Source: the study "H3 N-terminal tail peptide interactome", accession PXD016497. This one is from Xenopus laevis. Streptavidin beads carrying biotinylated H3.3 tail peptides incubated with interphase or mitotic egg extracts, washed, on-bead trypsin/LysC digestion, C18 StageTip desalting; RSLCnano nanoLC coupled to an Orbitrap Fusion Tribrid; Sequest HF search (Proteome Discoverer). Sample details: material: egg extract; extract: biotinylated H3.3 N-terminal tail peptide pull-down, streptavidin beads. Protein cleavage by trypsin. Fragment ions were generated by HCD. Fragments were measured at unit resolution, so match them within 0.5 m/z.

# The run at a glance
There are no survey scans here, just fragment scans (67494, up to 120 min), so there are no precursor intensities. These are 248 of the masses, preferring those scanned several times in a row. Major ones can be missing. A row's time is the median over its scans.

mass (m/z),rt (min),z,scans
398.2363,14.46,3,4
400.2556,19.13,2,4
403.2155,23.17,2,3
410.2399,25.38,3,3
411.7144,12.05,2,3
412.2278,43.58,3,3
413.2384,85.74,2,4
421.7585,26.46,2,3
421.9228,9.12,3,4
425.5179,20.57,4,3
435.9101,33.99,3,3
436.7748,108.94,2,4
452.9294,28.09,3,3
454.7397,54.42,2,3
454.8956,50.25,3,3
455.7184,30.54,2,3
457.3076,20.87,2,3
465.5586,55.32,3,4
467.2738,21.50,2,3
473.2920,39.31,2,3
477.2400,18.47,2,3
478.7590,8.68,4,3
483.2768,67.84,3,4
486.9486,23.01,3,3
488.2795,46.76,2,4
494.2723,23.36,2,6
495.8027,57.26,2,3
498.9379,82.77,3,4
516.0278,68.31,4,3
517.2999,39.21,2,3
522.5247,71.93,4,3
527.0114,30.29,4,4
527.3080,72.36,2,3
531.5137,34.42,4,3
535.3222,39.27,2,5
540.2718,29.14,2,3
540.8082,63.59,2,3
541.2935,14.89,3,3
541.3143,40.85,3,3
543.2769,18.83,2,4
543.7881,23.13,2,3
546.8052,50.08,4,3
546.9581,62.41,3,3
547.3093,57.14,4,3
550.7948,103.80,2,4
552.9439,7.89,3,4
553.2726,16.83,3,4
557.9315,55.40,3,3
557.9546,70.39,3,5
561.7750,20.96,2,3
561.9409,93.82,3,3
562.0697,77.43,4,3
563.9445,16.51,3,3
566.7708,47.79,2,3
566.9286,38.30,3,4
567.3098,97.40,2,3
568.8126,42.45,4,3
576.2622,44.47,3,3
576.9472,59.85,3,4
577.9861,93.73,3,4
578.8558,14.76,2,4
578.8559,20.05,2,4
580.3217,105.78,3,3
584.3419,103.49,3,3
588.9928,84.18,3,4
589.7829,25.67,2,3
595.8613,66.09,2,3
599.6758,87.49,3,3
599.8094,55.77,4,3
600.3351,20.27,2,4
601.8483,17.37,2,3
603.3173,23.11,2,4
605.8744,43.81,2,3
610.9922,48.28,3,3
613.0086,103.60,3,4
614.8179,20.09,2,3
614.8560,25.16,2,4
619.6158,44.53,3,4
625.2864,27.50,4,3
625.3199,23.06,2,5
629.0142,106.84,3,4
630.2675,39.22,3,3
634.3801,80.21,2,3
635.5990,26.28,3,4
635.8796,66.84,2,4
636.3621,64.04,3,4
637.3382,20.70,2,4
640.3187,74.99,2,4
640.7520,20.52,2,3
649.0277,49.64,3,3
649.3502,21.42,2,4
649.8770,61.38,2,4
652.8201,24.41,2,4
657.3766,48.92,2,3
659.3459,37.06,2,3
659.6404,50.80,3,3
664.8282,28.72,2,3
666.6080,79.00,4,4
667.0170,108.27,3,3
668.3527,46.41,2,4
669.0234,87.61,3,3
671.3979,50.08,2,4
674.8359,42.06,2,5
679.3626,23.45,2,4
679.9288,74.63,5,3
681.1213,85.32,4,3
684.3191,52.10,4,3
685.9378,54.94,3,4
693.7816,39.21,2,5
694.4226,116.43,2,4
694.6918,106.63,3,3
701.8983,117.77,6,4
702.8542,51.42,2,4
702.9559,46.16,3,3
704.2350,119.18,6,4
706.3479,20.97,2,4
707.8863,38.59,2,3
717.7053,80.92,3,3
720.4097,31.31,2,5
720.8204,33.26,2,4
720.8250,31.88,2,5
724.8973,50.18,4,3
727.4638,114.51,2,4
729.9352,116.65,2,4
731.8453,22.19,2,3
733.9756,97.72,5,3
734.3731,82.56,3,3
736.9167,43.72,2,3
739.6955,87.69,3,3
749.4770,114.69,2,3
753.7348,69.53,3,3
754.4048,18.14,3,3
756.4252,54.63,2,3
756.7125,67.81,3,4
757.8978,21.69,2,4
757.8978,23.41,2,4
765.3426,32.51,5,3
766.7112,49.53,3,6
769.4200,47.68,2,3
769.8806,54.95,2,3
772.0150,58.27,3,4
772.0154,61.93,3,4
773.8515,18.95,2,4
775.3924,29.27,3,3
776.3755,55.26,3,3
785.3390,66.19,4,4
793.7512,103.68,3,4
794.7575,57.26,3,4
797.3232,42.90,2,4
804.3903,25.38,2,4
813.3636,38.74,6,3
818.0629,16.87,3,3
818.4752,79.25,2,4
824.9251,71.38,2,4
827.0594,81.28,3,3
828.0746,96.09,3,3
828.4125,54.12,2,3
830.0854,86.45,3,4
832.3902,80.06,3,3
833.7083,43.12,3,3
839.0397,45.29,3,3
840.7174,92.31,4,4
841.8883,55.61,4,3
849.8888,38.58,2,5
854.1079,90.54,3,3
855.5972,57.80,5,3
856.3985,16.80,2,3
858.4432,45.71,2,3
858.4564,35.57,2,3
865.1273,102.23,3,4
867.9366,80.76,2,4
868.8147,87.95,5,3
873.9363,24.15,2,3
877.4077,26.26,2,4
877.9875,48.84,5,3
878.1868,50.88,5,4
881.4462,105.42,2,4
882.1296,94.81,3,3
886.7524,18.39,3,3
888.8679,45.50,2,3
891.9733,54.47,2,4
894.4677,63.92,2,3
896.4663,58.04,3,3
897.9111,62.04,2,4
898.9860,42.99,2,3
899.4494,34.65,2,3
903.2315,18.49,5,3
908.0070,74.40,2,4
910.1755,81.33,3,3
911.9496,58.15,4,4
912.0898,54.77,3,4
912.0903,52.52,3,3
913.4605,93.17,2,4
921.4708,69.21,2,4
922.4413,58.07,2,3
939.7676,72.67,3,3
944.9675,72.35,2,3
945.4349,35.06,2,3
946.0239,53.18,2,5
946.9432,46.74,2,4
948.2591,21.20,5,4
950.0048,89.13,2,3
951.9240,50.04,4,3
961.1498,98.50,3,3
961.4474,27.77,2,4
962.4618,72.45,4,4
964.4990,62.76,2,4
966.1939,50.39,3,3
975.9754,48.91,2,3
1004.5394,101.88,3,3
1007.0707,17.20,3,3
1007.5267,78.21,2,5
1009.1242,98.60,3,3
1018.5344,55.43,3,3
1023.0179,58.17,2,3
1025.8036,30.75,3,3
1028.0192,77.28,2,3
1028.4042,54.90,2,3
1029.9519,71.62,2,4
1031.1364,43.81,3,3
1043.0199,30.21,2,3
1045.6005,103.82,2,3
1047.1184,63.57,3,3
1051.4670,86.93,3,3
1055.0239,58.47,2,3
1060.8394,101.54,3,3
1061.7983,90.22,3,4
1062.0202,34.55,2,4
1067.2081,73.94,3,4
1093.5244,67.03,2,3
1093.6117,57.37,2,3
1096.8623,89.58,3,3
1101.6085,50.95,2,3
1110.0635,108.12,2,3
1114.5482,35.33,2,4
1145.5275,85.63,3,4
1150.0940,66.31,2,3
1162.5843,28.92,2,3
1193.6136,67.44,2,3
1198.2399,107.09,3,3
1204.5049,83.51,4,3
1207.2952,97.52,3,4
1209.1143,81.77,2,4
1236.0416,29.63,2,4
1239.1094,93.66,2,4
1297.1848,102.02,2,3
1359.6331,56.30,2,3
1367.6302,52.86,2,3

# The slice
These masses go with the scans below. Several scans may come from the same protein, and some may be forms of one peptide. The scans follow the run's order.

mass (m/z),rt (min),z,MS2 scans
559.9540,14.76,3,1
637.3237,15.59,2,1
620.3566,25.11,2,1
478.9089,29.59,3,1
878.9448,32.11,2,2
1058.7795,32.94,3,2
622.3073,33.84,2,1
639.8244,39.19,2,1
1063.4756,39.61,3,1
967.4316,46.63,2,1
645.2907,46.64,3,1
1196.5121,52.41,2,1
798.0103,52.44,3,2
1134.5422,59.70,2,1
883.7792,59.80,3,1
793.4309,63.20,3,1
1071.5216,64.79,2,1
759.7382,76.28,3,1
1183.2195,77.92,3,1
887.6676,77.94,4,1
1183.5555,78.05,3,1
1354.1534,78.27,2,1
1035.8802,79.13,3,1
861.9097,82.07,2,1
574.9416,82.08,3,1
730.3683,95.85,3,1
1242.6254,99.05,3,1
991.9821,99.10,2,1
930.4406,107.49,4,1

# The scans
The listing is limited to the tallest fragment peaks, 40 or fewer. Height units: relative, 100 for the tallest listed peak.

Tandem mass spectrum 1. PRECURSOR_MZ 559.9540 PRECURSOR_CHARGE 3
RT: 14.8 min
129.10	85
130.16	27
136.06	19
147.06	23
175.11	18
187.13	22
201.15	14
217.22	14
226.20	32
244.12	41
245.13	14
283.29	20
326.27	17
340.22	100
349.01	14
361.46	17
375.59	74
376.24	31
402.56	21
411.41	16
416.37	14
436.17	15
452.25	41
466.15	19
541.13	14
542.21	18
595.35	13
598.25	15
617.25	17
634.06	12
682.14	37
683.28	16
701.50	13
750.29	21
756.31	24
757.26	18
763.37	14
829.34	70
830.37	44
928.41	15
First choice: SRAHLNAVFSEYQR, 0.99
Source protein: Annexin (anxa11.S, Q641H0)
Fragment assignments: y1 +R (175.11) | y3 +YQ (466.15) | y4 +E (595.35) | y6 +FS (829.34) | y7 +V (928.41) | b2 +SR (244.12) | b4 +AH (452.25) | b5 2+ +L (283.29) | b6 2+ +N (340.22) | b7 +A (750.29) | b7 2+ (375.59) | b10 2+ +VFS (542.21) | b8-H2O 2+ (416.37) | b11-NH3 2+ or b11-H2O 2+ (598.25) | y5 or y11 2+ (682.14) | imm Y (136.06) | y6 isotope (830.37)

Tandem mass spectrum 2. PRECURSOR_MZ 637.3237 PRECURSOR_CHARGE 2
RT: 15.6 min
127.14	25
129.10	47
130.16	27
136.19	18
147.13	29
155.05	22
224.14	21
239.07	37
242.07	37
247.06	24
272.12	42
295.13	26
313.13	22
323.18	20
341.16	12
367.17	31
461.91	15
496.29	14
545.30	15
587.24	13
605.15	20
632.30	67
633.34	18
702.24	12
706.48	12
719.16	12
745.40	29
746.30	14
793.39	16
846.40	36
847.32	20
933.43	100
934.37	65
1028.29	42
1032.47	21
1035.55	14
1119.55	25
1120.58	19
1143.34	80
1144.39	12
First choice: GPSVSTISGSEPR, 0.99
Source protein: Large proline-rich protein bag6-B (Bag6-b, Q6PA26)
Fragment assignments: y2 +PR (272.12) | y5 +GSE (545.30) | y6 +S (632.30) | y7 +I (745.40) | y8 +T (846.40) | y9 +S (933.43) | y10 +V (1032.47) | y11 +S (1119.55) | b2 +GP (155.05) | b3 +S (242.07) | b4 +V (341.16) | b3-H2O (224.14) | b4-H2O (323.18) | a2 (127.14) | a4 (313.13) | y6 isotope (633.34) | y7 isotope (746.30) | y8 isotope (847.32) | y9 isotope (934.37) | y11 isotope (1120.58)

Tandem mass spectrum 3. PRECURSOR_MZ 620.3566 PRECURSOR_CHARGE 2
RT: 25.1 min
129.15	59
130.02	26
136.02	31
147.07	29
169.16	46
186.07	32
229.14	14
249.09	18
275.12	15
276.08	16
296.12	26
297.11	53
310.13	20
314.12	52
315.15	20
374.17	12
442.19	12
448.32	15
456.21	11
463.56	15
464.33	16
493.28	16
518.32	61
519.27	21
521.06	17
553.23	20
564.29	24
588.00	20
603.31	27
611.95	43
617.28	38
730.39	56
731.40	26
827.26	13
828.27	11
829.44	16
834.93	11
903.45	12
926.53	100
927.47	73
First choice: QGQPVLVSGVQK, 0.99
Source protein: Lysine-specific demethylase (kdm3b.S, A0A1L8GUW7)
Fragment assignments: y1 +K (147.07) | y2 +Q (275.12) | y3 +V (374.17) | y5 +SG (518.32) | y6 +V (617.28) | y7 +L (730.39) | y8 +V (829.44) | y9 +P (926.53) | b2 +QG (186.07) | b3 +Q (314.12) | y1-H2O (129.15) | b3-H2O (296.12) | b3-NH3 (297.11) | b5-NH3 (493.28) | y5 isotope (519.27) | y7 isotope (731.40) | y9 isotope (927.47)

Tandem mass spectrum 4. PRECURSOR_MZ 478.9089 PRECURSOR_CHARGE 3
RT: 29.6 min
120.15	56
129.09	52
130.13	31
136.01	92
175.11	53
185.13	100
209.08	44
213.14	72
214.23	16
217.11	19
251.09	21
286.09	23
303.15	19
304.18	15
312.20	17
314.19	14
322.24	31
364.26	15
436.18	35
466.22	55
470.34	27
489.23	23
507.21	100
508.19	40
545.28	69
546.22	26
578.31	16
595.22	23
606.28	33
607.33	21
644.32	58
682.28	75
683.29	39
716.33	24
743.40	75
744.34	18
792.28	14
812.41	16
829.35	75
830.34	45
Compared with scan 1, this peptide measures about 243.14 Da lighter. The peaks in common include scan 1's y1, y3, y4 and y6. Shifted by that mass: that scan's b4 to 209.08 (b2 here), b7 to 507.21 (b5 here).
First choice: AHLNAVFSEYQR, 0.99
Source protein: Annexin (anxa11.S, Q641H0)
Fragment assignments: y1 +R (175.11) | y2 +Q (303.15) | y3 +Y (466.22) | y4 +E (595.22) | y5 +S (682.28) | y6 +F (829.35) | b2 +AH (209.08) | b3 +L (322.24) | b4 +N (436.18) | b5 +A (507.21) | b6 +V (606.28) | y2-NH3 (286.09) | b5-H2O (489.23) | y4-NH3 or a6 (578.31) | a8 or y6-NH3 (812.41) | imm F (120.15) | imm Y (136.01) | b5 isotope (508.19) | y5 isotope (683.29) | y6 isotope (830.34)

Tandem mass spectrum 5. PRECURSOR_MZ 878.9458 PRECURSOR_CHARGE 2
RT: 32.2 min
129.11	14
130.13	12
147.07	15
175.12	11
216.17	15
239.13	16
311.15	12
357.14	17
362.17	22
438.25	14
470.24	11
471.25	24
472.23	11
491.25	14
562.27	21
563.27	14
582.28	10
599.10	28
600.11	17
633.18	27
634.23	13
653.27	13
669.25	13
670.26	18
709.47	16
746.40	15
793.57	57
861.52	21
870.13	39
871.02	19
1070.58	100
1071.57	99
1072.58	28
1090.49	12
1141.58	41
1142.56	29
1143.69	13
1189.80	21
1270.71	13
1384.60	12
First choice: QSSANQAPLNLAAESQK, 0.99
Source protein: Protein transport protein sec16 (sec16a.L, A0A8J0TIW6)
Fragment assignments: y1 +K (147.07) | y3 +SQ (362.17) | y4 +E (491.25) | y5 +A (562.27) | y6 +A (633.18) | y7 +L (746.40) | y10 +PLN (1070.58) | y11 +A (1141.58) | b2 +QS (216.17) | y1-H2O (129.11) | b4-NH3 (357.14) | b5-H2O (470.24) | b5-NH3 (471.25) | b6-NH3 (599.10) | b7-H2O (669.25) | b7-NH3 (670.26) | parent-H2O 2+ (870.13) | y6 isotope (634.23) | y11 isotope (1142.56)

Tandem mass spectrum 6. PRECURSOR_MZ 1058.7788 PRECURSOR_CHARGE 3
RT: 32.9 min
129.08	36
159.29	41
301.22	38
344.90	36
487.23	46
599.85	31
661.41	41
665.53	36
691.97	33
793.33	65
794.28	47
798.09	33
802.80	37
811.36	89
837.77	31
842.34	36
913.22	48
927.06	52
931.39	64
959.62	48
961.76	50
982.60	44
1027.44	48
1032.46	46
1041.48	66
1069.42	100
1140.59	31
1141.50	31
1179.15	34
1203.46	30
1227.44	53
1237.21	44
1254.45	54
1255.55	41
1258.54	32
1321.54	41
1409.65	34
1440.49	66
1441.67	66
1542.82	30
First choice: KDMDSNGNDGSEANQGIWNASSTGEATSDSK isolated at M+1, 0.80; alternatively other, 0.20
Source protein: Lysine-specific demethylase (kdm3b.S, A0A1L8GUW7), if the peptide is right
Fragment assignments: y10 (982.60) | y11 +S (1069.42) | y12 +A (1140.59) | y13 +N (1254.45) | y14 +W (1440.49) | y18 2+ (927.06) | y20 2+ +EA (1027.44) | b13 (1321.54) | b13 2+ (661.41) | y1-H2O (129.08) | imm W (159.29) | y13 isotope (1255.55) | y14 isotope (1441.67)

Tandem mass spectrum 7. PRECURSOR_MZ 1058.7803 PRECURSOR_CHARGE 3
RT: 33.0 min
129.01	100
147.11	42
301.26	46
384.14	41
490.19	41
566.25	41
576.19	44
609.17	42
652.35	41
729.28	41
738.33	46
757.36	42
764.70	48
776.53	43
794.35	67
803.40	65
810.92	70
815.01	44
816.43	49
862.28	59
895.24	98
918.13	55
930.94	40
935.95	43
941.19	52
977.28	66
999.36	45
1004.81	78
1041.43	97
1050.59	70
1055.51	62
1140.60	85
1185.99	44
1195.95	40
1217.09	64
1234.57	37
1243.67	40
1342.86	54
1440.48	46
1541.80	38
First choice: KDMDSNGNDGSEANQGIWNASSTGEATSDSK isolated at M+1, 0.90
Source protein: Lysine-specific demethylase (kdm3b.S, A0A1L8GUW7)
Fragment assignments: y1 +K (147.11) | y8 (794.35) | y9 +T (895.24) | y14 (1440.48) | y27 2+ (1342.86) | b4 (490.19) | b8 (862.28) | b9 +D (977.28) | b16 2+ (810.92) | y1-H2O (129.01)

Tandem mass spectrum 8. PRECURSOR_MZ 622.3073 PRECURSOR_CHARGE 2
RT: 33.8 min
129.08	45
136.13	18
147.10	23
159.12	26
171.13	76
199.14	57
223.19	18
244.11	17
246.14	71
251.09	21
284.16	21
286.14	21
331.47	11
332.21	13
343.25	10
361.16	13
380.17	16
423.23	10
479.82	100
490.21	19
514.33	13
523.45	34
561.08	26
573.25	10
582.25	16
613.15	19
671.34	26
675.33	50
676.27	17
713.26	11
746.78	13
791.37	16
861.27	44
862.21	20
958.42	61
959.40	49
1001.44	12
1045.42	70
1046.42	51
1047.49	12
First choice: VVSPWNAEDAR, 0.99
Source protein: a variant or close relative of Pyruvate dehydrogenase E1 component subunit beta (pdhb.L, Q5XGY5)
Fragment assignments: y2 +AR (246.14) | y3 +D (361.16) | y4 +E (490.21) | y6 +NA (675.33) | y7 +W (861.27) | y8 +P (958.42) | y8 2+ (479.82) | y9 +S (1045.42) | y9 2+ (523.45) | y10 2+ +V (573.25) | b2 +VV (199.14) | b3 +S (286.14) | y3-H2O (343.25) | y9-H2O 2+ (514.33) | a2 (171.13) | parent-H2O 2+ (613.15) | imm W (159.12) | y6 isotope (676.27) | y7 isotope (862.21) | y9 isotope (1046.42)

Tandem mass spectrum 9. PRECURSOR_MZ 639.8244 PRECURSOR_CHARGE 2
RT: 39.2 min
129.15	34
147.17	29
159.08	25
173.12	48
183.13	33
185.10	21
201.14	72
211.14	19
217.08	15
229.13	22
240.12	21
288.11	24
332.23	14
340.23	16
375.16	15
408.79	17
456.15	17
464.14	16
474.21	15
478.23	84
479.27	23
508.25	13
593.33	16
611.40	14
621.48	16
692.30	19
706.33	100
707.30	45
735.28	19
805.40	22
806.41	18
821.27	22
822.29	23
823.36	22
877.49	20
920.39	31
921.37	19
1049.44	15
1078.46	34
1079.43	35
First choice: VTGTDVPMPYAK, 0.99
Source protein: Pyruvate dehydrogenase E1 component subunit beta (pdhb.L, Q5XGY5)
Fragment assignments: y1 +K (147.17) | y4 +PYA (478.23) | y6 +PM (706.33) | y7 +V (805.40) | y8 +D (920.39) | y10 +GT (1078.46) | b2 +VT (201.14) | b5 +GTD (474.21) | y1-H2O (129.15) | b2-H2O (183.13) | b3-H2O (240.12) | b5-H2O (456.15) | a2 (173.12) | y4 isotope (479.27) | y6 isotope (707.30) | y8 isotope (921.37)

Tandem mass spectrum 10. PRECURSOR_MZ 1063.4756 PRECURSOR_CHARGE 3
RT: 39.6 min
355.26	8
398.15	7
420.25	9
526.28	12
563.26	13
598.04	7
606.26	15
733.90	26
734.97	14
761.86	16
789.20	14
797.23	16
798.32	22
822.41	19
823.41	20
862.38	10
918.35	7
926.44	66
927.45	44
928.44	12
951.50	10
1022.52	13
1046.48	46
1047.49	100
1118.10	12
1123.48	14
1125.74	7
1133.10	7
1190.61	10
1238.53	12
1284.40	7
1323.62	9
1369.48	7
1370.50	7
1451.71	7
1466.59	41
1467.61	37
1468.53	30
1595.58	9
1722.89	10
First choice: NLDRLEGQPGNEQAAEPMDTAESEGEASSR, 0.99
Source protein: Large proline-rich protein bag6-B (Bag6-b, Q6PA26)
Fragment assignments: y4 (420.25) | y6 +GE (606.26) | y8 +SE (822.41) | y9 +E (951.50) | y10 +A (1022.52) | y11 +T (1123.48) | y12 +D (1238.53) | y13 +M (1369.48) | y14 +P (1466.59) | y14 2+ (733.90) | y15 +E (1595.58) | b8 (926.44) | b11 2+ +PGN (598.04) | b12 +E (1323.62) | b13 +Q (1451.71) | b14 2+ +A (761.86) | b15 2+ +A (797.23) | b16 +E (1722.89) | b16 2+ (862.38) | b7 or y15 2+ (798.32) | b8 isotope (927.45) | y13 isotope (1370.50) | y14 isotope (1467.61)

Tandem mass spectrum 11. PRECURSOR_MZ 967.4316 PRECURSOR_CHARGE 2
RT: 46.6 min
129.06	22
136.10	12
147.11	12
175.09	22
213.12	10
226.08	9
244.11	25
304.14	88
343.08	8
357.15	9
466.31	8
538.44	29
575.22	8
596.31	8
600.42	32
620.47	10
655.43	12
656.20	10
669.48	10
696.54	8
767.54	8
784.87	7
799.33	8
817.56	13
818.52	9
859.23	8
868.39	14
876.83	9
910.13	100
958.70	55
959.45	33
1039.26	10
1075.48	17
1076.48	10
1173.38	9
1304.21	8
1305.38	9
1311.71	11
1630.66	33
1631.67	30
First choice: DALNQAMDEEIERDER, 0.90
Source protein: Pyruvate dehydrogenase E1 component subunit beta (pdhb.L, Q5XGY5)
Fragment assignments: y1 +R (175.09) | y2 +E (304.14) | y4 +RD (575.22) | y8 (1075.48) | y8 2+ (538.44) | y15 2+ (910.13) | b8 (859.23) | b14 (1630.66) | y6-H2O (799.33) | y9-NH3 (1173.38) | b6-NH3 (596.31) | y6 or y13 2+ (817.56) | parent-H2O 2+ (958.70) | y8 isotope (1076.48) | b14 isotope (1631.67)

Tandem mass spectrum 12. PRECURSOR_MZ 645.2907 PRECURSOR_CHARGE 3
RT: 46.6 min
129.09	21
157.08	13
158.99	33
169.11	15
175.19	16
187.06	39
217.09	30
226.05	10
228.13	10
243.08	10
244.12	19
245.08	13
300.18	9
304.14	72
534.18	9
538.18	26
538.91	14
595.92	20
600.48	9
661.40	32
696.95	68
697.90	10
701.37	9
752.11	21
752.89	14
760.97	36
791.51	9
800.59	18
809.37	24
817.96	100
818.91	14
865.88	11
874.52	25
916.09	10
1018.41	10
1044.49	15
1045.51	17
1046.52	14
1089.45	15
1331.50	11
The same neutral mass as scan 11, at another charge and at about the same time. The peaks in common include scan 11's y1, y2 and y8 2+.
First choice: DALNQAMDEEIERDER, 0.99
Source protein: Pyruvate dehydrogenase E1 component subunit beta (pdhb.L, Q5XGY5)
Fragment assignments: y1 +R (175.19) | y2 +E (304.14) | y8 2+ (538.18) | y9 2+ +D (595.92) | y10 2+ +M (661.40) | y11 2+ +A (696.95) | y12 2+ +Q (760.97) | y13 2+ +N (817.96) | y14 2+ +L (874.52) | b2 +DA (187.06) | b3 +L (300.18) | y1-H2O (157.08) | b2-H2O (169.11) | a2 (158.99)

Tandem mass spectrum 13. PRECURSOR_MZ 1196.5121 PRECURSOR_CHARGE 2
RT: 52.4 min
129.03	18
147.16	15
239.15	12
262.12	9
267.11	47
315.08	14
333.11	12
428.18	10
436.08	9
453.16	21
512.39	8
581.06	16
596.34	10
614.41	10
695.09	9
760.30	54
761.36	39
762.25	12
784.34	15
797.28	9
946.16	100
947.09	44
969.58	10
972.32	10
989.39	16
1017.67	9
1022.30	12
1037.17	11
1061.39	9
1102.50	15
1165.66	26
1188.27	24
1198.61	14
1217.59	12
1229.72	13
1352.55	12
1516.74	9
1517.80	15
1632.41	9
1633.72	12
First choice: HEWQTNTYDDINDPCNLADK, 0.99
Source protein: Cofilin-1-B (cfl1-b, P45593)
Fragment assignments: y1 +K (147.16) | y2 +D (262.12) | y3 +A (333.11) | y7 (760.30) | y9 +ND (989.39) | y10 +I (1102.50) | y11 +D (1217.59) | b2 +HE (267.11) | b3 +W (453.16) | y1-H2O (129.03) | y3-H2O (315.08) | y4-H2O (428.18) | y9-NH3 (972.32) | a2 (239.15) | parent-NH3 2+ (1188.27)

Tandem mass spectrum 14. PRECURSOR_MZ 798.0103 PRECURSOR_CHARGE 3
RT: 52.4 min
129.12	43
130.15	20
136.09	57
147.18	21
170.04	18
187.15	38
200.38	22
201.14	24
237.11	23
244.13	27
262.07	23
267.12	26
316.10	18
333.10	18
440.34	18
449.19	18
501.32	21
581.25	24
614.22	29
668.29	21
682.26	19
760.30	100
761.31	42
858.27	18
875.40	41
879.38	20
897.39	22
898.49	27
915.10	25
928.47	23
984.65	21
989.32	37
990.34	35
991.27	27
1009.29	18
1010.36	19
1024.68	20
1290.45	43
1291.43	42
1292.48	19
The same neutral mass as scan 13, at another charge and at about the same time. The peaks in common include that scan's b2, y1, y2, y3, y7 and y9.
First choice: HEWQTNTYDDINDPCNLADK, 0.99
Source protein: Cofilin-1-B (cfl1-b, P45593)
Fragment assignments: y1 +K (147.18) | y2 +D (262.07) | y3 +A (333.10) | y7 (760.30) | y8 +D (875.40) | y9 +N (989.32) | b2 +HE (267.12) | b4 +WQ (581.25) | b5 +T (682.26) | b7 +NT (897.39) | b7 2+ (449.19) | b10 +YDD (1290.45) | y1-H2O (129.12) | y2-H2O (244.13) | y3-NH3 (316.10) | y8-NH3 (858.27) | b7-H2O (879.38) | imm Y (136.09) | y7 isotope (761.31) | b10 isotope (1291.43)

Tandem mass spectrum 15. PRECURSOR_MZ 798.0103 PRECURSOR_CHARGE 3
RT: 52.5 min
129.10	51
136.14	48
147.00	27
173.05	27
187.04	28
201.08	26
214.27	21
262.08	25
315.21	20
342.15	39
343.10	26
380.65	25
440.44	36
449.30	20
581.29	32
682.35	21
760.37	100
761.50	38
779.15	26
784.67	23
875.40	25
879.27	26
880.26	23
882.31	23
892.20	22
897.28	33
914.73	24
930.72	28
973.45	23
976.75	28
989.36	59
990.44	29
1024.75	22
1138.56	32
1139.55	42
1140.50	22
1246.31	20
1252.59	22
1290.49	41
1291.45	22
The same precursor as scan 14 and at about the same time. Recurring here: that scan's b7, b7 2+, b10, y1, y2, y7, y8 and y9.
First choice: HEWQTNTYDDINDPCNLADK, 0.99
Source protein: Cofilin-1-B (cfl1-b, P45593)
Fragment assignments: y1 +K (147.00) | y2 +D (262.08) | y7 (760.37) | y7 2+ (380.65) | y8 +D (875.40) | y9 +N (989.36) | b4 (581.29) | b5 +T (682.35) | b5 2+ (342.15) | b7 +NT (897.28) | b7 2+ (449.30) | b10 +YDD (1290.49) | y1-H2O (129.10) | y3-H2O (315.21) | b7-H2O (879.27) | imm Y (136.14) | y7 isotope (761.50) | y9 isotope (990.44) | b10 isotope (1291.45)

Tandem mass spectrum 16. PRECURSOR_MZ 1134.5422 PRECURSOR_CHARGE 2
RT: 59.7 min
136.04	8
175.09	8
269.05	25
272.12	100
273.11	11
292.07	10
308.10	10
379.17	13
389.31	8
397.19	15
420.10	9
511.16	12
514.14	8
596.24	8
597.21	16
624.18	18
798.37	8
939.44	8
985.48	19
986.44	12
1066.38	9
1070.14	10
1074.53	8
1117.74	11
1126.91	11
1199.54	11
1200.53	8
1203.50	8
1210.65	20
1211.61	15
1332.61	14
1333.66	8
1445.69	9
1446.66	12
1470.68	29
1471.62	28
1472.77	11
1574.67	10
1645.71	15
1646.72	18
First choice: SYGAYQQPYPQPYQPLDPR, 0.90
Source protein: Protein transport protein sec16 (sec16a.L, A0A8J0TIW6)
Fragment assignments: y1 +R (175.09) | y2 +P (272.12) | y5 +PLD (597.21) | y8 +PYQ (985.48) | y10 +PQ (1210.65) | y12 +PY (1470.68) | b3 +SYG (308.10) | b4 +A (379.17) | b7 +YQQ (798.37) | a5 (514.14) | imm Y (136.04) | y8 isotope (986.44) | y10 isotope (1211.61) | y12 isotope (1471.62)

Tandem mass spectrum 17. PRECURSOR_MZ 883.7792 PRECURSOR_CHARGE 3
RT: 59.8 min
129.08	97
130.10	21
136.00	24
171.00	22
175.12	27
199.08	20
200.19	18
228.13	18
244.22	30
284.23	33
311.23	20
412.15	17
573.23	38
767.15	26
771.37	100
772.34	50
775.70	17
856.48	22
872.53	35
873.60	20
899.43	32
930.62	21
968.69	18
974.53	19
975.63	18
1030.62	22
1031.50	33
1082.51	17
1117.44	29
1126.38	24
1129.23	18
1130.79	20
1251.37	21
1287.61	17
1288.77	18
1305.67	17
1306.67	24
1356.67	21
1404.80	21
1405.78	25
First choice: GILSAESVGNSESITSSGTTPTPTTVR, 0.90
Source protein: a variant or close relative of Lysine-specific demethylase (kdm3b.S, A0A1L8GUW7)
Fragment assignments: y1 +R (175.12) | y5 (573.23) | y7 +PT (771.37) | y8 +T (872.53) | y10 +GT (1030.62) | y11 +S (1117.44) | y13 +TS (1305.67) | b2 +GI (171.00) | b3 +L (284.23) | b16 2+ (767.15) | b12-H2O (1126.38) | b24-H2O 2+ (1129.23) | y26-H2O 2+ or y13-H2O (1287.61) | y7 isotope (772.34) | y8 isotope (873.60)

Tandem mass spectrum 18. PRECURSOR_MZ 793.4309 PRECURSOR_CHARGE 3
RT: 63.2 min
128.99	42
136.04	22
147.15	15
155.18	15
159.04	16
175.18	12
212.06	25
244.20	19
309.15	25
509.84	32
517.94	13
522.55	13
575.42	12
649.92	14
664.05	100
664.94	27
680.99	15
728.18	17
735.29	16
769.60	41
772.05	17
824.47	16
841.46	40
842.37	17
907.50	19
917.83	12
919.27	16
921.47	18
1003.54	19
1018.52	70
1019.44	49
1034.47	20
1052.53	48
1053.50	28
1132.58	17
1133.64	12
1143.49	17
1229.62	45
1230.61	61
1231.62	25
First choice: KPQTVSSLPGGPPNPSVNVFSIR, 0.90
Source protein: Protein transport protein sec16 (sec16a.L, A0A8J0TIW6)
Fragment assignments: y1 +R (175.18) | y6 (735.29) | y8 +SV (921.47) | y9 +P (1018.52) | y9 2+ (509.84) | y10 +N (1132.58) | y11 +P (1229.62) | y12 2+ +P (664.05) | y15 2+ +PGG (769.60) | b8 (841.46) | b11 +PGG (1052.53) | b12 2+ +P (575.42) | b14 2+ +PN (680.99) | b8-NH3 (824.47) | b11-H2O 2+ (517.94) | b8 isotope (842.37) | y9 isotope (1019.44) | b11 isotope (1053.50) | y10 isotope (1133.64)

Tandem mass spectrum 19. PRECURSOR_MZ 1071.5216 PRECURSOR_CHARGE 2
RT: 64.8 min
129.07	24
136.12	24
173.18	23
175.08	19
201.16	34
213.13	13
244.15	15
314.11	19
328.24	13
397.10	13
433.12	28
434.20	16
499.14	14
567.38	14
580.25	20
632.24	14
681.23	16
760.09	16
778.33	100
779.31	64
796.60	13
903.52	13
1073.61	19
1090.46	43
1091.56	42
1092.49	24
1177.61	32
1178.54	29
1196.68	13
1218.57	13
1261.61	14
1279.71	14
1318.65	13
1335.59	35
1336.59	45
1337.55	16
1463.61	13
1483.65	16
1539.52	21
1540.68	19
First choice: SLLTTSGFGTSPSQPTFGNDK, 0.99
Source protein: Lysine-specific demethylase (kdm3b.S, A0A1L8GUW7)
Fragment assignments: y4 (433.12) | y5 +F (580.25) | y6 +T (681.23) | y7 +P (778.33) | y10 +PSQ (1090.46) | y11 +S (1177.61) | y13 +GT (1335.59) | y15 +GF (1539.52) | b2 +SL (201.16) | b3 +L (314.11) | y1-H2O (129.07) | y2-H2O (244.15) | y12-NH3 (1261.61) | b4-H2O (397.10) | b13-H2O (1218.57) | a2 (173.18) | a7 (632.24) | a14 (1336.59) | y7 isotope (779.31) | y11 isotope (1178.54) | y15 isotope (1540.68)

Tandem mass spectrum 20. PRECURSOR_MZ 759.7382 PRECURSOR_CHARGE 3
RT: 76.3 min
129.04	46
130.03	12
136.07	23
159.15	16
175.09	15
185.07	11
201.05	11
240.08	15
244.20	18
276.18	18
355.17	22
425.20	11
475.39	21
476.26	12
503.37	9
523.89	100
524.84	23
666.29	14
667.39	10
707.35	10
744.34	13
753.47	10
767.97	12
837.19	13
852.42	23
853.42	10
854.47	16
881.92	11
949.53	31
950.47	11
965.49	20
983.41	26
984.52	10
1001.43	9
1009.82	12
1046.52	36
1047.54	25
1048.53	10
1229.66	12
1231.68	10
First choice: EKPEQELFIDPPWLQHLR isolated at M+2, 0.99
Source protein: Protein transport protein sec16 (sec16a.L, A0A8J0TIW6)
Fragment assignments: y1 +R (175.09) | y3 +HL (425.20) | y5 +LQ (666.29) | y6 +W (852.42) | y7 +P (949.53) | y7 2+ (475.39) | y8 +P (1046.52) | y8 2+ (523.89) | y12 2+ (767.97) | y16 2+ (1009.82) | b3 +EKP (355.17) | b7 (854.47) | b8 +F (1001.43) | b10 +ID (1229.66) | b2-H2O (240.08) | b8-H2O (983.41) | imm W (159.15) | y6 isotope (853.42) | y7 isotope (950.47) | b8-H2O isotope (984.52) | y8 isotope (1047.54)

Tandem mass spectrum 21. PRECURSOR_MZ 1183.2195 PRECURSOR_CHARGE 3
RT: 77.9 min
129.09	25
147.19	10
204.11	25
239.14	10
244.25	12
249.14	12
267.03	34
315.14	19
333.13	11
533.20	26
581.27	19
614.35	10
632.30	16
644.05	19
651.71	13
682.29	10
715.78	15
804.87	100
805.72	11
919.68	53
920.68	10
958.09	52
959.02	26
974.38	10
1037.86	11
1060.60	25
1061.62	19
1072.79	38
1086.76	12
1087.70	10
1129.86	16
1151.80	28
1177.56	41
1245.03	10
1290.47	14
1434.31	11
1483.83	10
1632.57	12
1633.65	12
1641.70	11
First choice: HEWQTNTYDDINDPCNLADKLGGNTVVSLEGK isolated at M+1, 0.65; alternatively HEWQTNTYDDIN(+0.98)DPCNLADKLGGNTVVSLEGK, 0.15; alternatively other, 0.20
Source protein: Cofilin-1-B (cfl1-b, P45593), if the peptide is right
Fragment assignments for the first candidate: y1 +K (147.19) | y2 +G (204.11) | y3 +E (333.13) | y5 +SL (533.20) | y6 +V (632.30) | y11 (1060.60) | y13 2+ +KL (651.71) | y19 2+ (958.09) | y21 2+ +ND (1072.79) | y28 2+ (1483.83) | b2 +HE (267.03) | b4 +WQ (581.27) | b5 +T (682.29) | b10 (1290.47) | b13 +IND (1632.57) | b16 2+ +PCN (974.38) | y1-H2O (129.09) | y3-H2O (315.14) | y6-H2O (614.35) | b2-H2O (249.14) | a2 (239.14) | y11 isotope (1061.62) | b13 isotope (1633.65)

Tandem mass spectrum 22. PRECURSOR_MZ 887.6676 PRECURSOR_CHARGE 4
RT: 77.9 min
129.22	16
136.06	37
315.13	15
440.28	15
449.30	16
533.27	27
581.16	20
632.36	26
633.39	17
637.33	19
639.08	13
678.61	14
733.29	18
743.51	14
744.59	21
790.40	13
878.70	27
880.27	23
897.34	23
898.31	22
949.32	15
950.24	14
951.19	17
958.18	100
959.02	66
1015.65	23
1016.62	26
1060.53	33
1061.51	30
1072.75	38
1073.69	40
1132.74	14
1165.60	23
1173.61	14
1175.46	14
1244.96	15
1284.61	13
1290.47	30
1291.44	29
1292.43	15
First choice: HEWQTNTYDDINDPCNLADKLGGNTVVSLEGK isolated at M+1, 0.90
Source protein: Cofilin-1-B (cfl1-b, P45593)
Fragment assignments: y5 (533.27) | y6 +V (632.36) | y11 (1060.53) | y12 +L (1173.61) | y15 2+ +ADK (744.59) | y19 2+ (958.18) | y19 3+ (639.08) | y20 2+ +D (1015.65) | y21 2+ +N (1072.75) | b4 (581.16) | b7 +TNT (897.34) | b7 2+ (449.30) | b9 +YD (1175.46) | b10 +D (1290.47) | y3-H2O (315.13) | y13-NH3 (1284.61) | b7-NH3 (880.27) | imm Y (136.06) | b10 isotope (1291.44)

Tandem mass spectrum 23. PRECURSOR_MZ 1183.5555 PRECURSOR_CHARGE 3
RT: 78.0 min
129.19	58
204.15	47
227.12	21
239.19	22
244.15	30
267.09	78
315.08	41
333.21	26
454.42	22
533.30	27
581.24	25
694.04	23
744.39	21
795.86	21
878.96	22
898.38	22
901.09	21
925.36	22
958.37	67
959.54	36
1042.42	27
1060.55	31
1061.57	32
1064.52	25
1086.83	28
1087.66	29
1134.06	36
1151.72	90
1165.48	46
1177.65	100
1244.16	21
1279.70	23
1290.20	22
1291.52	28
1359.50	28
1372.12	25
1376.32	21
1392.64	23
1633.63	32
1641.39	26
First choice: HEWQTN(+0.98)TYDDINDPCNLADKLGGNTVVSLEGK isolated at M+1, 0.60; alternatively HEWQTNTYDDINDPCNLADKLGGNTVVSLEGK isolated at M+2, 0.25; alternatively other, 0.15
Deamidation and a 13C precursor both add about 1 Da.
Source protein: Cofilin-1-B (cfl1-b, P45593)
Fragment assignments for the first candidate: y2 +GK (204.15) | y3 +E (333.21) | y5 +SL (533.30) | y11 (1060.55) | y15 2+ (744.39) | y19 2+ (958.37) | y24 2+ (1244.16) | y26 2+ +TY (1376.32) | y30 2+ (1641.39) | b2 +HE (267.09) | b3 2+ +W (227.12) | b4 +Q (581.24) | b7 +TN(+0.98)T (898.38) | b8 +Y (1061.57) | b10 +DD (1291.52) | b13 +IND (1633.63) | y1-H2O (129.19) | a2 (239.19)

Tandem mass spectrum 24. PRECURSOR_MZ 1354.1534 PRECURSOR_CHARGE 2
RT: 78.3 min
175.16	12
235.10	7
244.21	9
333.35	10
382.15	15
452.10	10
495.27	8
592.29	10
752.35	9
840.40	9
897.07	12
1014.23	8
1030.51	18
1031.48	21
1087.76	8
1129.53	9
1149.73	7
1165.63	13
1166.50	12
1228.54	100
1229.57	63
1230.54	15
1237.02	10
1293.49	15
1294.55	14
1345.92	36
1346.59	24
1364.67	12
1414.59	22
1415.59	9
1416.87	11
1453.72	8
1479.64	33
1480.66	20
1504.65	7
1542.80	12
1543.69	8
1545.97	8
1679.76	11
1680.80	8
First choice: SFFLQEYLHQADPTPNNIQMASR, 0.99
Source protein: Large proline-rich protein bag6-B (Bag6-b, Q6PA26)
Fragment assignments: y1 +R (175.16) | y3 +AS (333.35) | y5 +QM (592.29) | y9 (1030.51) | y11 +PT (1228.54) | y13 +AD (1414.59) | y14 +Q (1542.80) | y15 +H (1679.76) | y15 2+ (840.40) | y16 2+ +L (897.07) | y21 2+ (1237.02) | b2 +SF (235.10) | b3 +F (382.15) | b4 +L (495.27) | b6 +QE (752.35) | b9 +YLH (1165.63) | b10 +Q (1293.49) | b11 +A (1364.67) | b12 +D (1479.64) | y2-H2O (244.21) | b11-H2O (1346.59) | y11 isotope (1229.57) | b10 isotope (1294.55) | y13 isotope (1415.59) | b12 isotope (1480.66) | y14 isotope (1543.69) | y15 isotope (1680.80)

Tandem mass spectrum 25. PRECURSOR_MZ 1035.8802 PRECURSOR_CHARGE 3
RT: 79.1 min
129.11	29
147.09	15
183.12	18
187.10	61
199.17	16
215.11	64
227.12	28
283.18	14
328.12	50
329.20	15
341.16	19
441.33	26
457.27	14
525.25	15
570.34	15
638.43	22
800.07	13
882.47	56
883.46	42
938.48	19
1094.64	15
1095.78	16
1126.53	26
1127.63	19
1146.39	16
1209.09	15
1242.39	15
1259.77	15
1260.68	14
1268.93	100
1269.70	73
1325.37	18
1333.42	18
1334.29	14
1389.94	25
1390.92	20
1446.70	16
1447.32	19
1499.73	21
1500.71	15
First choice: TIILEPGKEILQGDVGCNVEDPYKTFVK, 0.90
Source protein: Cofilin-1-B (cfl1-b, P45593)
Fragment assignments: y1 +K (147.09) | y7 (882.47) | y9 +ED (1126.53) | y13 (1499.73) | y14 2+ +V (800.07) | y23 2+ (1268.93) | y24 2+ +E (1333.42) | y25 2+ +L (1389.94) | y26 2+ +I (1446.70) | b2 +TI (215.11) | b3 +I (328.12) | b4 +L (441.33) | b5 +E (570.34) | b10 (1094.64) | y1-H2O (129.11) | y23-H2O 2+ (1259.77) | a2 (187.10) | y13 isotope (1500.71)

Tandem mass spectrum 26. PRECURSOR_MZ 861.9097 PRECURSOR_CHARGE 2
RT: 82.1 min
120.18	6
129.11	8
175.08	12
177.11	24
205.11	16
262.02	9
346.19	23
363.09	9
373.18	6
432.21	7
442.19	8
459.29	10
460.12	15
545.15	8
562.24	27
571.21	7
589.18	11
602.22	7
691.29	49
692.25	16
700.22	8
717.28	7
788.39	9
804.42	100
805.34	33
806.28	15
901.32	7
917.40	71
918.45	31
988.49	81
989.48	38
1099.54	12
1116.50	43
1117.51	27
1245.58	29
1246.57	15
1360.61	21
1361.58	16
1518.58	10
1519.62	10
First choice: GFGTDEQAIIECLGNR, 0.99
Source protein: Annexin (anxa11.S, Q641H0)
Fragment assignments: y1 +R (175.08) | y3 +GN (346.19) | y4 +L (459.29) | y5 +C (562.24) | y6 +E (691.29) | y7 +I (804.42) | y8 +I (917.40) | y9 +A (988.49) | y10 +Q (1116.50) | y11 +E (1245.58) | y12 +D (1360.61) | y14 +GT (1518.58) | b2 +GF (205.11) | b3 +G (262.02) | b4 +T (363.09) | y4-NH3 (442.19) | y5-NH3 (545.15) | y10-NH3 (1099.54) | b5-H2O (460.12) | b6-H2O (589.18) | b7-H2O (717.28) | b8-H2O (788.39) | b9-H2O (901.32) | a2 (177.11) | imm F (120.18) | y6 isotope (692.25) | y7 isotope (805.34) | y8 isotope (918.45) | y9 isotope (989.48) | y10 isotope (1117.51) | y11 isotope (1246.57) | y12 isotope (1361.58) | y14 isotope (1519.62)

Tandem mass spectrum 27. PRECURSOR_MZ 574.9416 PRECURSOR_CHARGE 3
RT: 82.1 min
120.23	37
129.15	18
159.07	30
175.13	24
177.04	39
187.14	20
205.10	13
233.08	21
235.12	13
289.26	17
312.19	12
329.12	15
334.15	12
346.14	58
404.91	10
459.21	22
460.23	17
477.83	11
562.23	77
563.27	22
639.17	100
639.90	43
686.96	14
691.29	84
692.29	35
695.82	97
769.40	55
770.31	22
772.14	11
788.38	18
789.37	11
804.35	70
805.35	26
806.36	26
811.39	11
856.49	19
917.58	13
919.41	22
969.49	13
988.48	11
Same neutral mass as scan 26, at another charge and at about the same time. Shared peaks include that scan's y1, y3, y4, y5, y6, y7, y8 and y9.
First choice: GFGTDEQAIIECLGNR, 0.99
Source protein: Annexin (anxa11.S, Q641H0)
Fragment assignments: y1 +R (175.13) | y2 +N (289.26) | y3 +G (346.14) | y4 +L (459.21) | y5 +C (562.23) | y6 +E (691.29) | y7 +I (804.35) | y8 +I (917.58) | y9 +A (988.48) | b2 +GF (205.10) | b9 (919.41) | y3-NH3 (329.12) | b2-H2O (187.14) | a2 (177.04) | imm F (120.23) | y5 isotope (563.27) | y6 isotope (692.29) | y7 isotope (805.35)

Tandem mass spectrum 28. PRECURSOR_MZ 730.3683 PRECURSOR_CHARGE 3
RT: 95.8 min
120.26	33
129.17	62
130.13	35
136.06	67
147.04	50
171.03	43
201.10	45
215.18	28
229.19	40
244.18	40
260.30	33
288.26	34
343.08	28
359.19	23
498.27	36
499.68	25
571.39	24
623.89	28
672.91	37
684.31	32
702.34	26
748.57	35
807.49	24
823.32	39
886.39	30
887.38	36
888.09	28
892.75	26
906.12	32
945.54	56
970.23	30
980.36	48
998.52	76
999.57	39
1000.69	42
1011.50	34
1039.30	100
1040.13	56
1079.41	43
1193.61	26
First choice: AVEDRLQALNDELSDMNKK, 0.90
Source protein: Dynein axonemal heavy chain 3 (dnah3.S, A0A1L8EQI5)
Fragment assignments: y1 +K (147.04) | y9 (1079.41) | y10 +N (1193.61) | y15 2+ (888.09) | y16 2+ +D (945.54) | b2 +AV (171.03) | b5 +EDR (571.39) | b6 +L (684.31) | b6 2+ (343.08)

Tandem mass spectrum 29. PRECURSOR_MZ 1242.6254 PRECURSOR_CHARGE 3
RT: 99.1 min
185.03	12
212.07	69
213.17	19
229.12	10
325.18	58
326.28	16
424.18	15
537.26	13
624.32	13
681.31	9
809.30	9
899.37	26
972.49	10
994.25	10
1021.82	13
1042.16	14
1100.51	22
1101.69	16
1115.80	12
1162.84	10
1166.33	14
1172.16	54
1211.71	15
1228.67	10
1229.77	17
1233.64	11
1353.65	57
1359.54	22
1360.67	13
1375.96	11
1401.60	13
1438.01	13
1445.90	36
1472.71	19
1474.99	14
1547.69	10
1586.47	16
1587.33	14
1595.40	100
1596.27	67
First choice: VLPNLPSDGQPALVEIHNMEVIMQNSPEQEQLR, 0.90
Source protein: Protein transport protein sec16 (sec16a.L, A0A8J0TIW6)
Fragment assignments: y7 (899.37) | y9 +NS (1100.51) | y10 +Q (1228.67) | y11 +M (1359.54) | y12 +I (1472.71) | y17 2+ (1042.16) | y19 2+ +EI (1162.84) | y23 2+ (1353.65) | y25 2+ +GQ (1445.90) | y28 2+ +PSD (1595.40) | y31 3+ +PNL (1172.16) | b4 (424.18) | b5 +L (537.26) | b14 (1401.60) | a2 (185.03) | y9 isotope (1101.69) | y11 isotope (1360.67)

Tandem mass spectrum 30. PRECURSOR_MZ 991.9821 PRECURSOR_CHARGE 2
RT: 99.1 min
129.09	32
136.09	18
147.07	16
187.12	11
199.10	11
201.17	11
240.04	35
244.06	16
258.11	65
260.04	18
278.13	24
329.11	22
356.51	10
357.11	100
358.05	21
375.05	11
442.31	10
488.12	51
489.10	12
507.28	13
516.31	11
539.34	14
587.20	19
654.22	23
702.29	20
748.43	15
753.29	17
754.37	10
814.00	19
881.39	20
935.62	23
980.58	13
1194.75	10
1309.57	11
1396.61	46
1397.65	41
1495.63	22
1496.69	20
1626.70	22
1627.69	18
First choice: (+42.01)-ASGVMVSDDVVKVFNDMK, 0.99
Source protein: Cofilin-1-B (cfl1-b, P45593)
Fragment assignments: y1 +K (147.07) | y2 +M (278.13) | y4 +ND (507.28) | y5 +F (654.22) | y6 +V (753.29) | y7 +K (881.39) | y8 +V (980.58) | y10 +DV (1194.75) | y11 +D (1309.57) | y12 +S (1396.61) | y13 +V (1495.63) | y13 2+ (748.43) | y14 +M (1626.70) | y14 2+ (814.00) | y17 2+ +SGV (935.62) | b2 +(+42.01)-AS (201.17) | b3 +G (258.11) | b4 +V (357.11) | b5 +M (488.12) | b6 +V (587.20) | y1-H2O (129.09) | y2-H2O (260.04) | y3-H2O (375.05) | b3-H2O (240.04) | a4 (329.11) | b4 isotope (358.05) | b5 isotope (489.10) | y6 isotope (754.37) | y12 isotope (1397.65) | y13 isotope (1496.69) | y14 isotope (1627.69)

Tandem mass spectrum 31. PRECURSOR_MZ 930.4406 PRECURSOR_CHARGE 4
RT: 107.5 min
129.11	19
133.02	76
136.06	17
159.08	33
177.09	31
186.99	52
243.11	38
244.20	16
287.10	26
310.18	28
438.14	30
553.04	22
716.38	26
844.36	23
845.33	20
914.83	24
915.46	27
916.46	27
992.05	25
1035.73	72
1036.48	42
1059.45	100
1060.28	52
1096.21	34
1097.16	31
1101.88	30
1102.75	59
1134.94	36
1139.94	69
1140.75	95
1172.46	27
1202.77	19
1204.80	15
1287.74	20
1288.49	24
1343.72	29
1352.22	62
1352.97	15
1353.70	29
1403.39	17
First choice: DALNQAMDEEIERDERVFLLGEEVAQYDGAYK isolated at M+2, 0.85; alternatively other, 0.15
Source protein: Pyruvate dehydrogenase E1 component subunit beta (pdhb.L, Q5XGY5)
Fragment assignments: y2 +YK (310.18) | y4 +GA (438.14) | y5 +D (553.04) | y6 +Y (716.38) | y7 +Q (844.36) | y8 +A (915.46) | y25 3+ (992.05) | y26 3+ +M (1035.73) | y27 3+ +A (1059.45) | y29 3+ +NQ (1139.94) | b2 +DA (186.99) | b22 2+ (1287.74) | b23 2+ +E (1352.22) | y1-H2O (129.11) | a2 (159.08) | y19 2+ or y28 3+ (1101.88) | imm Y (136.06)

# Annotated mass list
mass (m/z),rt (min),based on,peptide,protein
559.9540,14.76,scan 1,SRAHLNAVFSEYQR,anxa11.S
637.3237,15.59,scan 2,GPSVSTISGSEPR,Bag6-b
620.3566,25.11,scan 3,QGQPVLVSGVQK,kdm3b.S
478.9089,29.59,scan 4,AHLNAVFSEYQR,anxa11.S
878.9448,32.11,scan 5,QSSANQAPLNLAAESQK,sec16a.L
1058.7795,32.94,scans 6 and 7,KDMDSNGNDGSEANQGIWNASSTGEATSDSK isolated at M+1,kdm3b.S
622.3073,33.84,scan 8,VVSPWNAEDAR,a variant or close relative of pdhb.L
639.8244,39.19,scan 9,VTGTDVPMPYAK,pdhb.L
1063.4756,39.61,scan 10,NLDRLEGQPGNEQAAEPMDTAESEGEASSR,Bag6-b
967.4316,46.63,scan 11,DALNQAMDEEIERDER,pdhb.L
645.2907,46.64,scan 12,DALNQAMDEEIERDER,pdhb.L
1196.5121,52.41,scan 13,HEWQTNTYDDINDPCNLADK,cfl1-b
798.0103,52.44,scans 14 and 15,HEWQTNTYDDINDPCNLADK,cfl1-b
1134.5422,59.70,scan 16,SYGAYQQPYPQPYQPLDPR,sec16a.L
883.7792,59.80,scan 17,GILSAESVGNSESITSSGTTPTPTTVR,a variant or close relative of kdm3b.S
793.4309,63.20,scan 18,KPQTVSSLPGGPPNPSVNVFSIR,sec16a.L
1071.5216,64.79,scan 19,SLLTTSGFGTSPSQPTFGNDK,kdm3b.S
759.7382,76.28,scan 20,EKPEQELFIDPPWLQHLR isolated at M+2,sec16a.L
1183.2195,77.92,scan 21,HEWQTNTYDDINDPCNLADKLGGNTVVSLEGK isolated at M+1 (uncertain),"cfl1-b, if the peptide is right"
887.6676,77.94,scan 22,HEWQTNTYDDINDPCNLADKLGGNTVVSLEGK isolated at M+1,cfl1-b
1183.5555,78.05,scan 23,HEWQTN(+0.98)TYDDINDPCNLADKLGGNTVVSLEGK isolated at M+1 (uncertain),cfl1-b
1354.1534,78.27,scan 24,SFFLQEYLHQADPTPNNIQMASR,Bag6-b
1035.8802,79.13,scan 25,TIILEPGKEILQGDVGCNVEDPYKTFVK,cfl1-b
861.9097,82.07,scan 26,GFGTDEQAIIECLGNR,anxa11.S
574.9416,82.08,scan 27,GFGTDEQAIIECLGNR,anxa11.S
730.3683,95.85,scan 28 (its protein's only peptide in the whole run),AVEDRLQALNDELSDMNKK,dnah3.S (rests on one peptide)
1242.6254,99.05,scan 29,VLPNLPSDGQPALVEIHNMEVIMQNSPEQEQLR,sec16a.L
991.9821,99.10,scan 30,(+42.01)-ASGVMVSDDVVKVFNDMK,cfl1-b
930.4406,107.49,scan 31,DALNQAMDEEIERDERVFLLGEEVAQYDGAYK isolated at M+2,pdhb.L

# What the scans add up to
- Scans 1, 4, 26 and 27: 3 peptides of Annexin (anxa11.S, Q641H0). These scans cover residues 212-227 and 384-397 of its 502 residues.
- Scans 2, 10 and 24: 3 peptides of Large proline-rich protein bag6-B (Bag6-b, Q6PA26). These scans cover residues 137-149, 165-194 and 769-791 of its 1116 residues.
- Scans 3, 7, 17 and 19: 4 peptides of Lysine-specific demethylase (kdm3b.S, A0A1L8GUW7) or of its close relatives. Scan 6 may belong here too.
- Scans 5, 16, 18, 20 and 29: 5 peptides of Protein transport protein sec16 (sec16a.L, A0A8J0TIW6). These scans cover residues 883-899, 1122-1140, 1422-1454, 1822-1839 and 2150-2172 of its 2345 residues.
- Scans 8, 9, 11, 12 and 31: 4 peptides of Pyruvate dehydrogenase E1 component subunit beta (pdhb.L, Q5XGY5) or of its close relatives.
- Scans 13, 14, 15, 22, 23, 25 and 30: 4 peptides of Cofilin-1-B (cfl1-b, P45593). These scans cover residues 2-19, 46-73 and 133-164 of its 168 residues. Scan 21 may belong here too.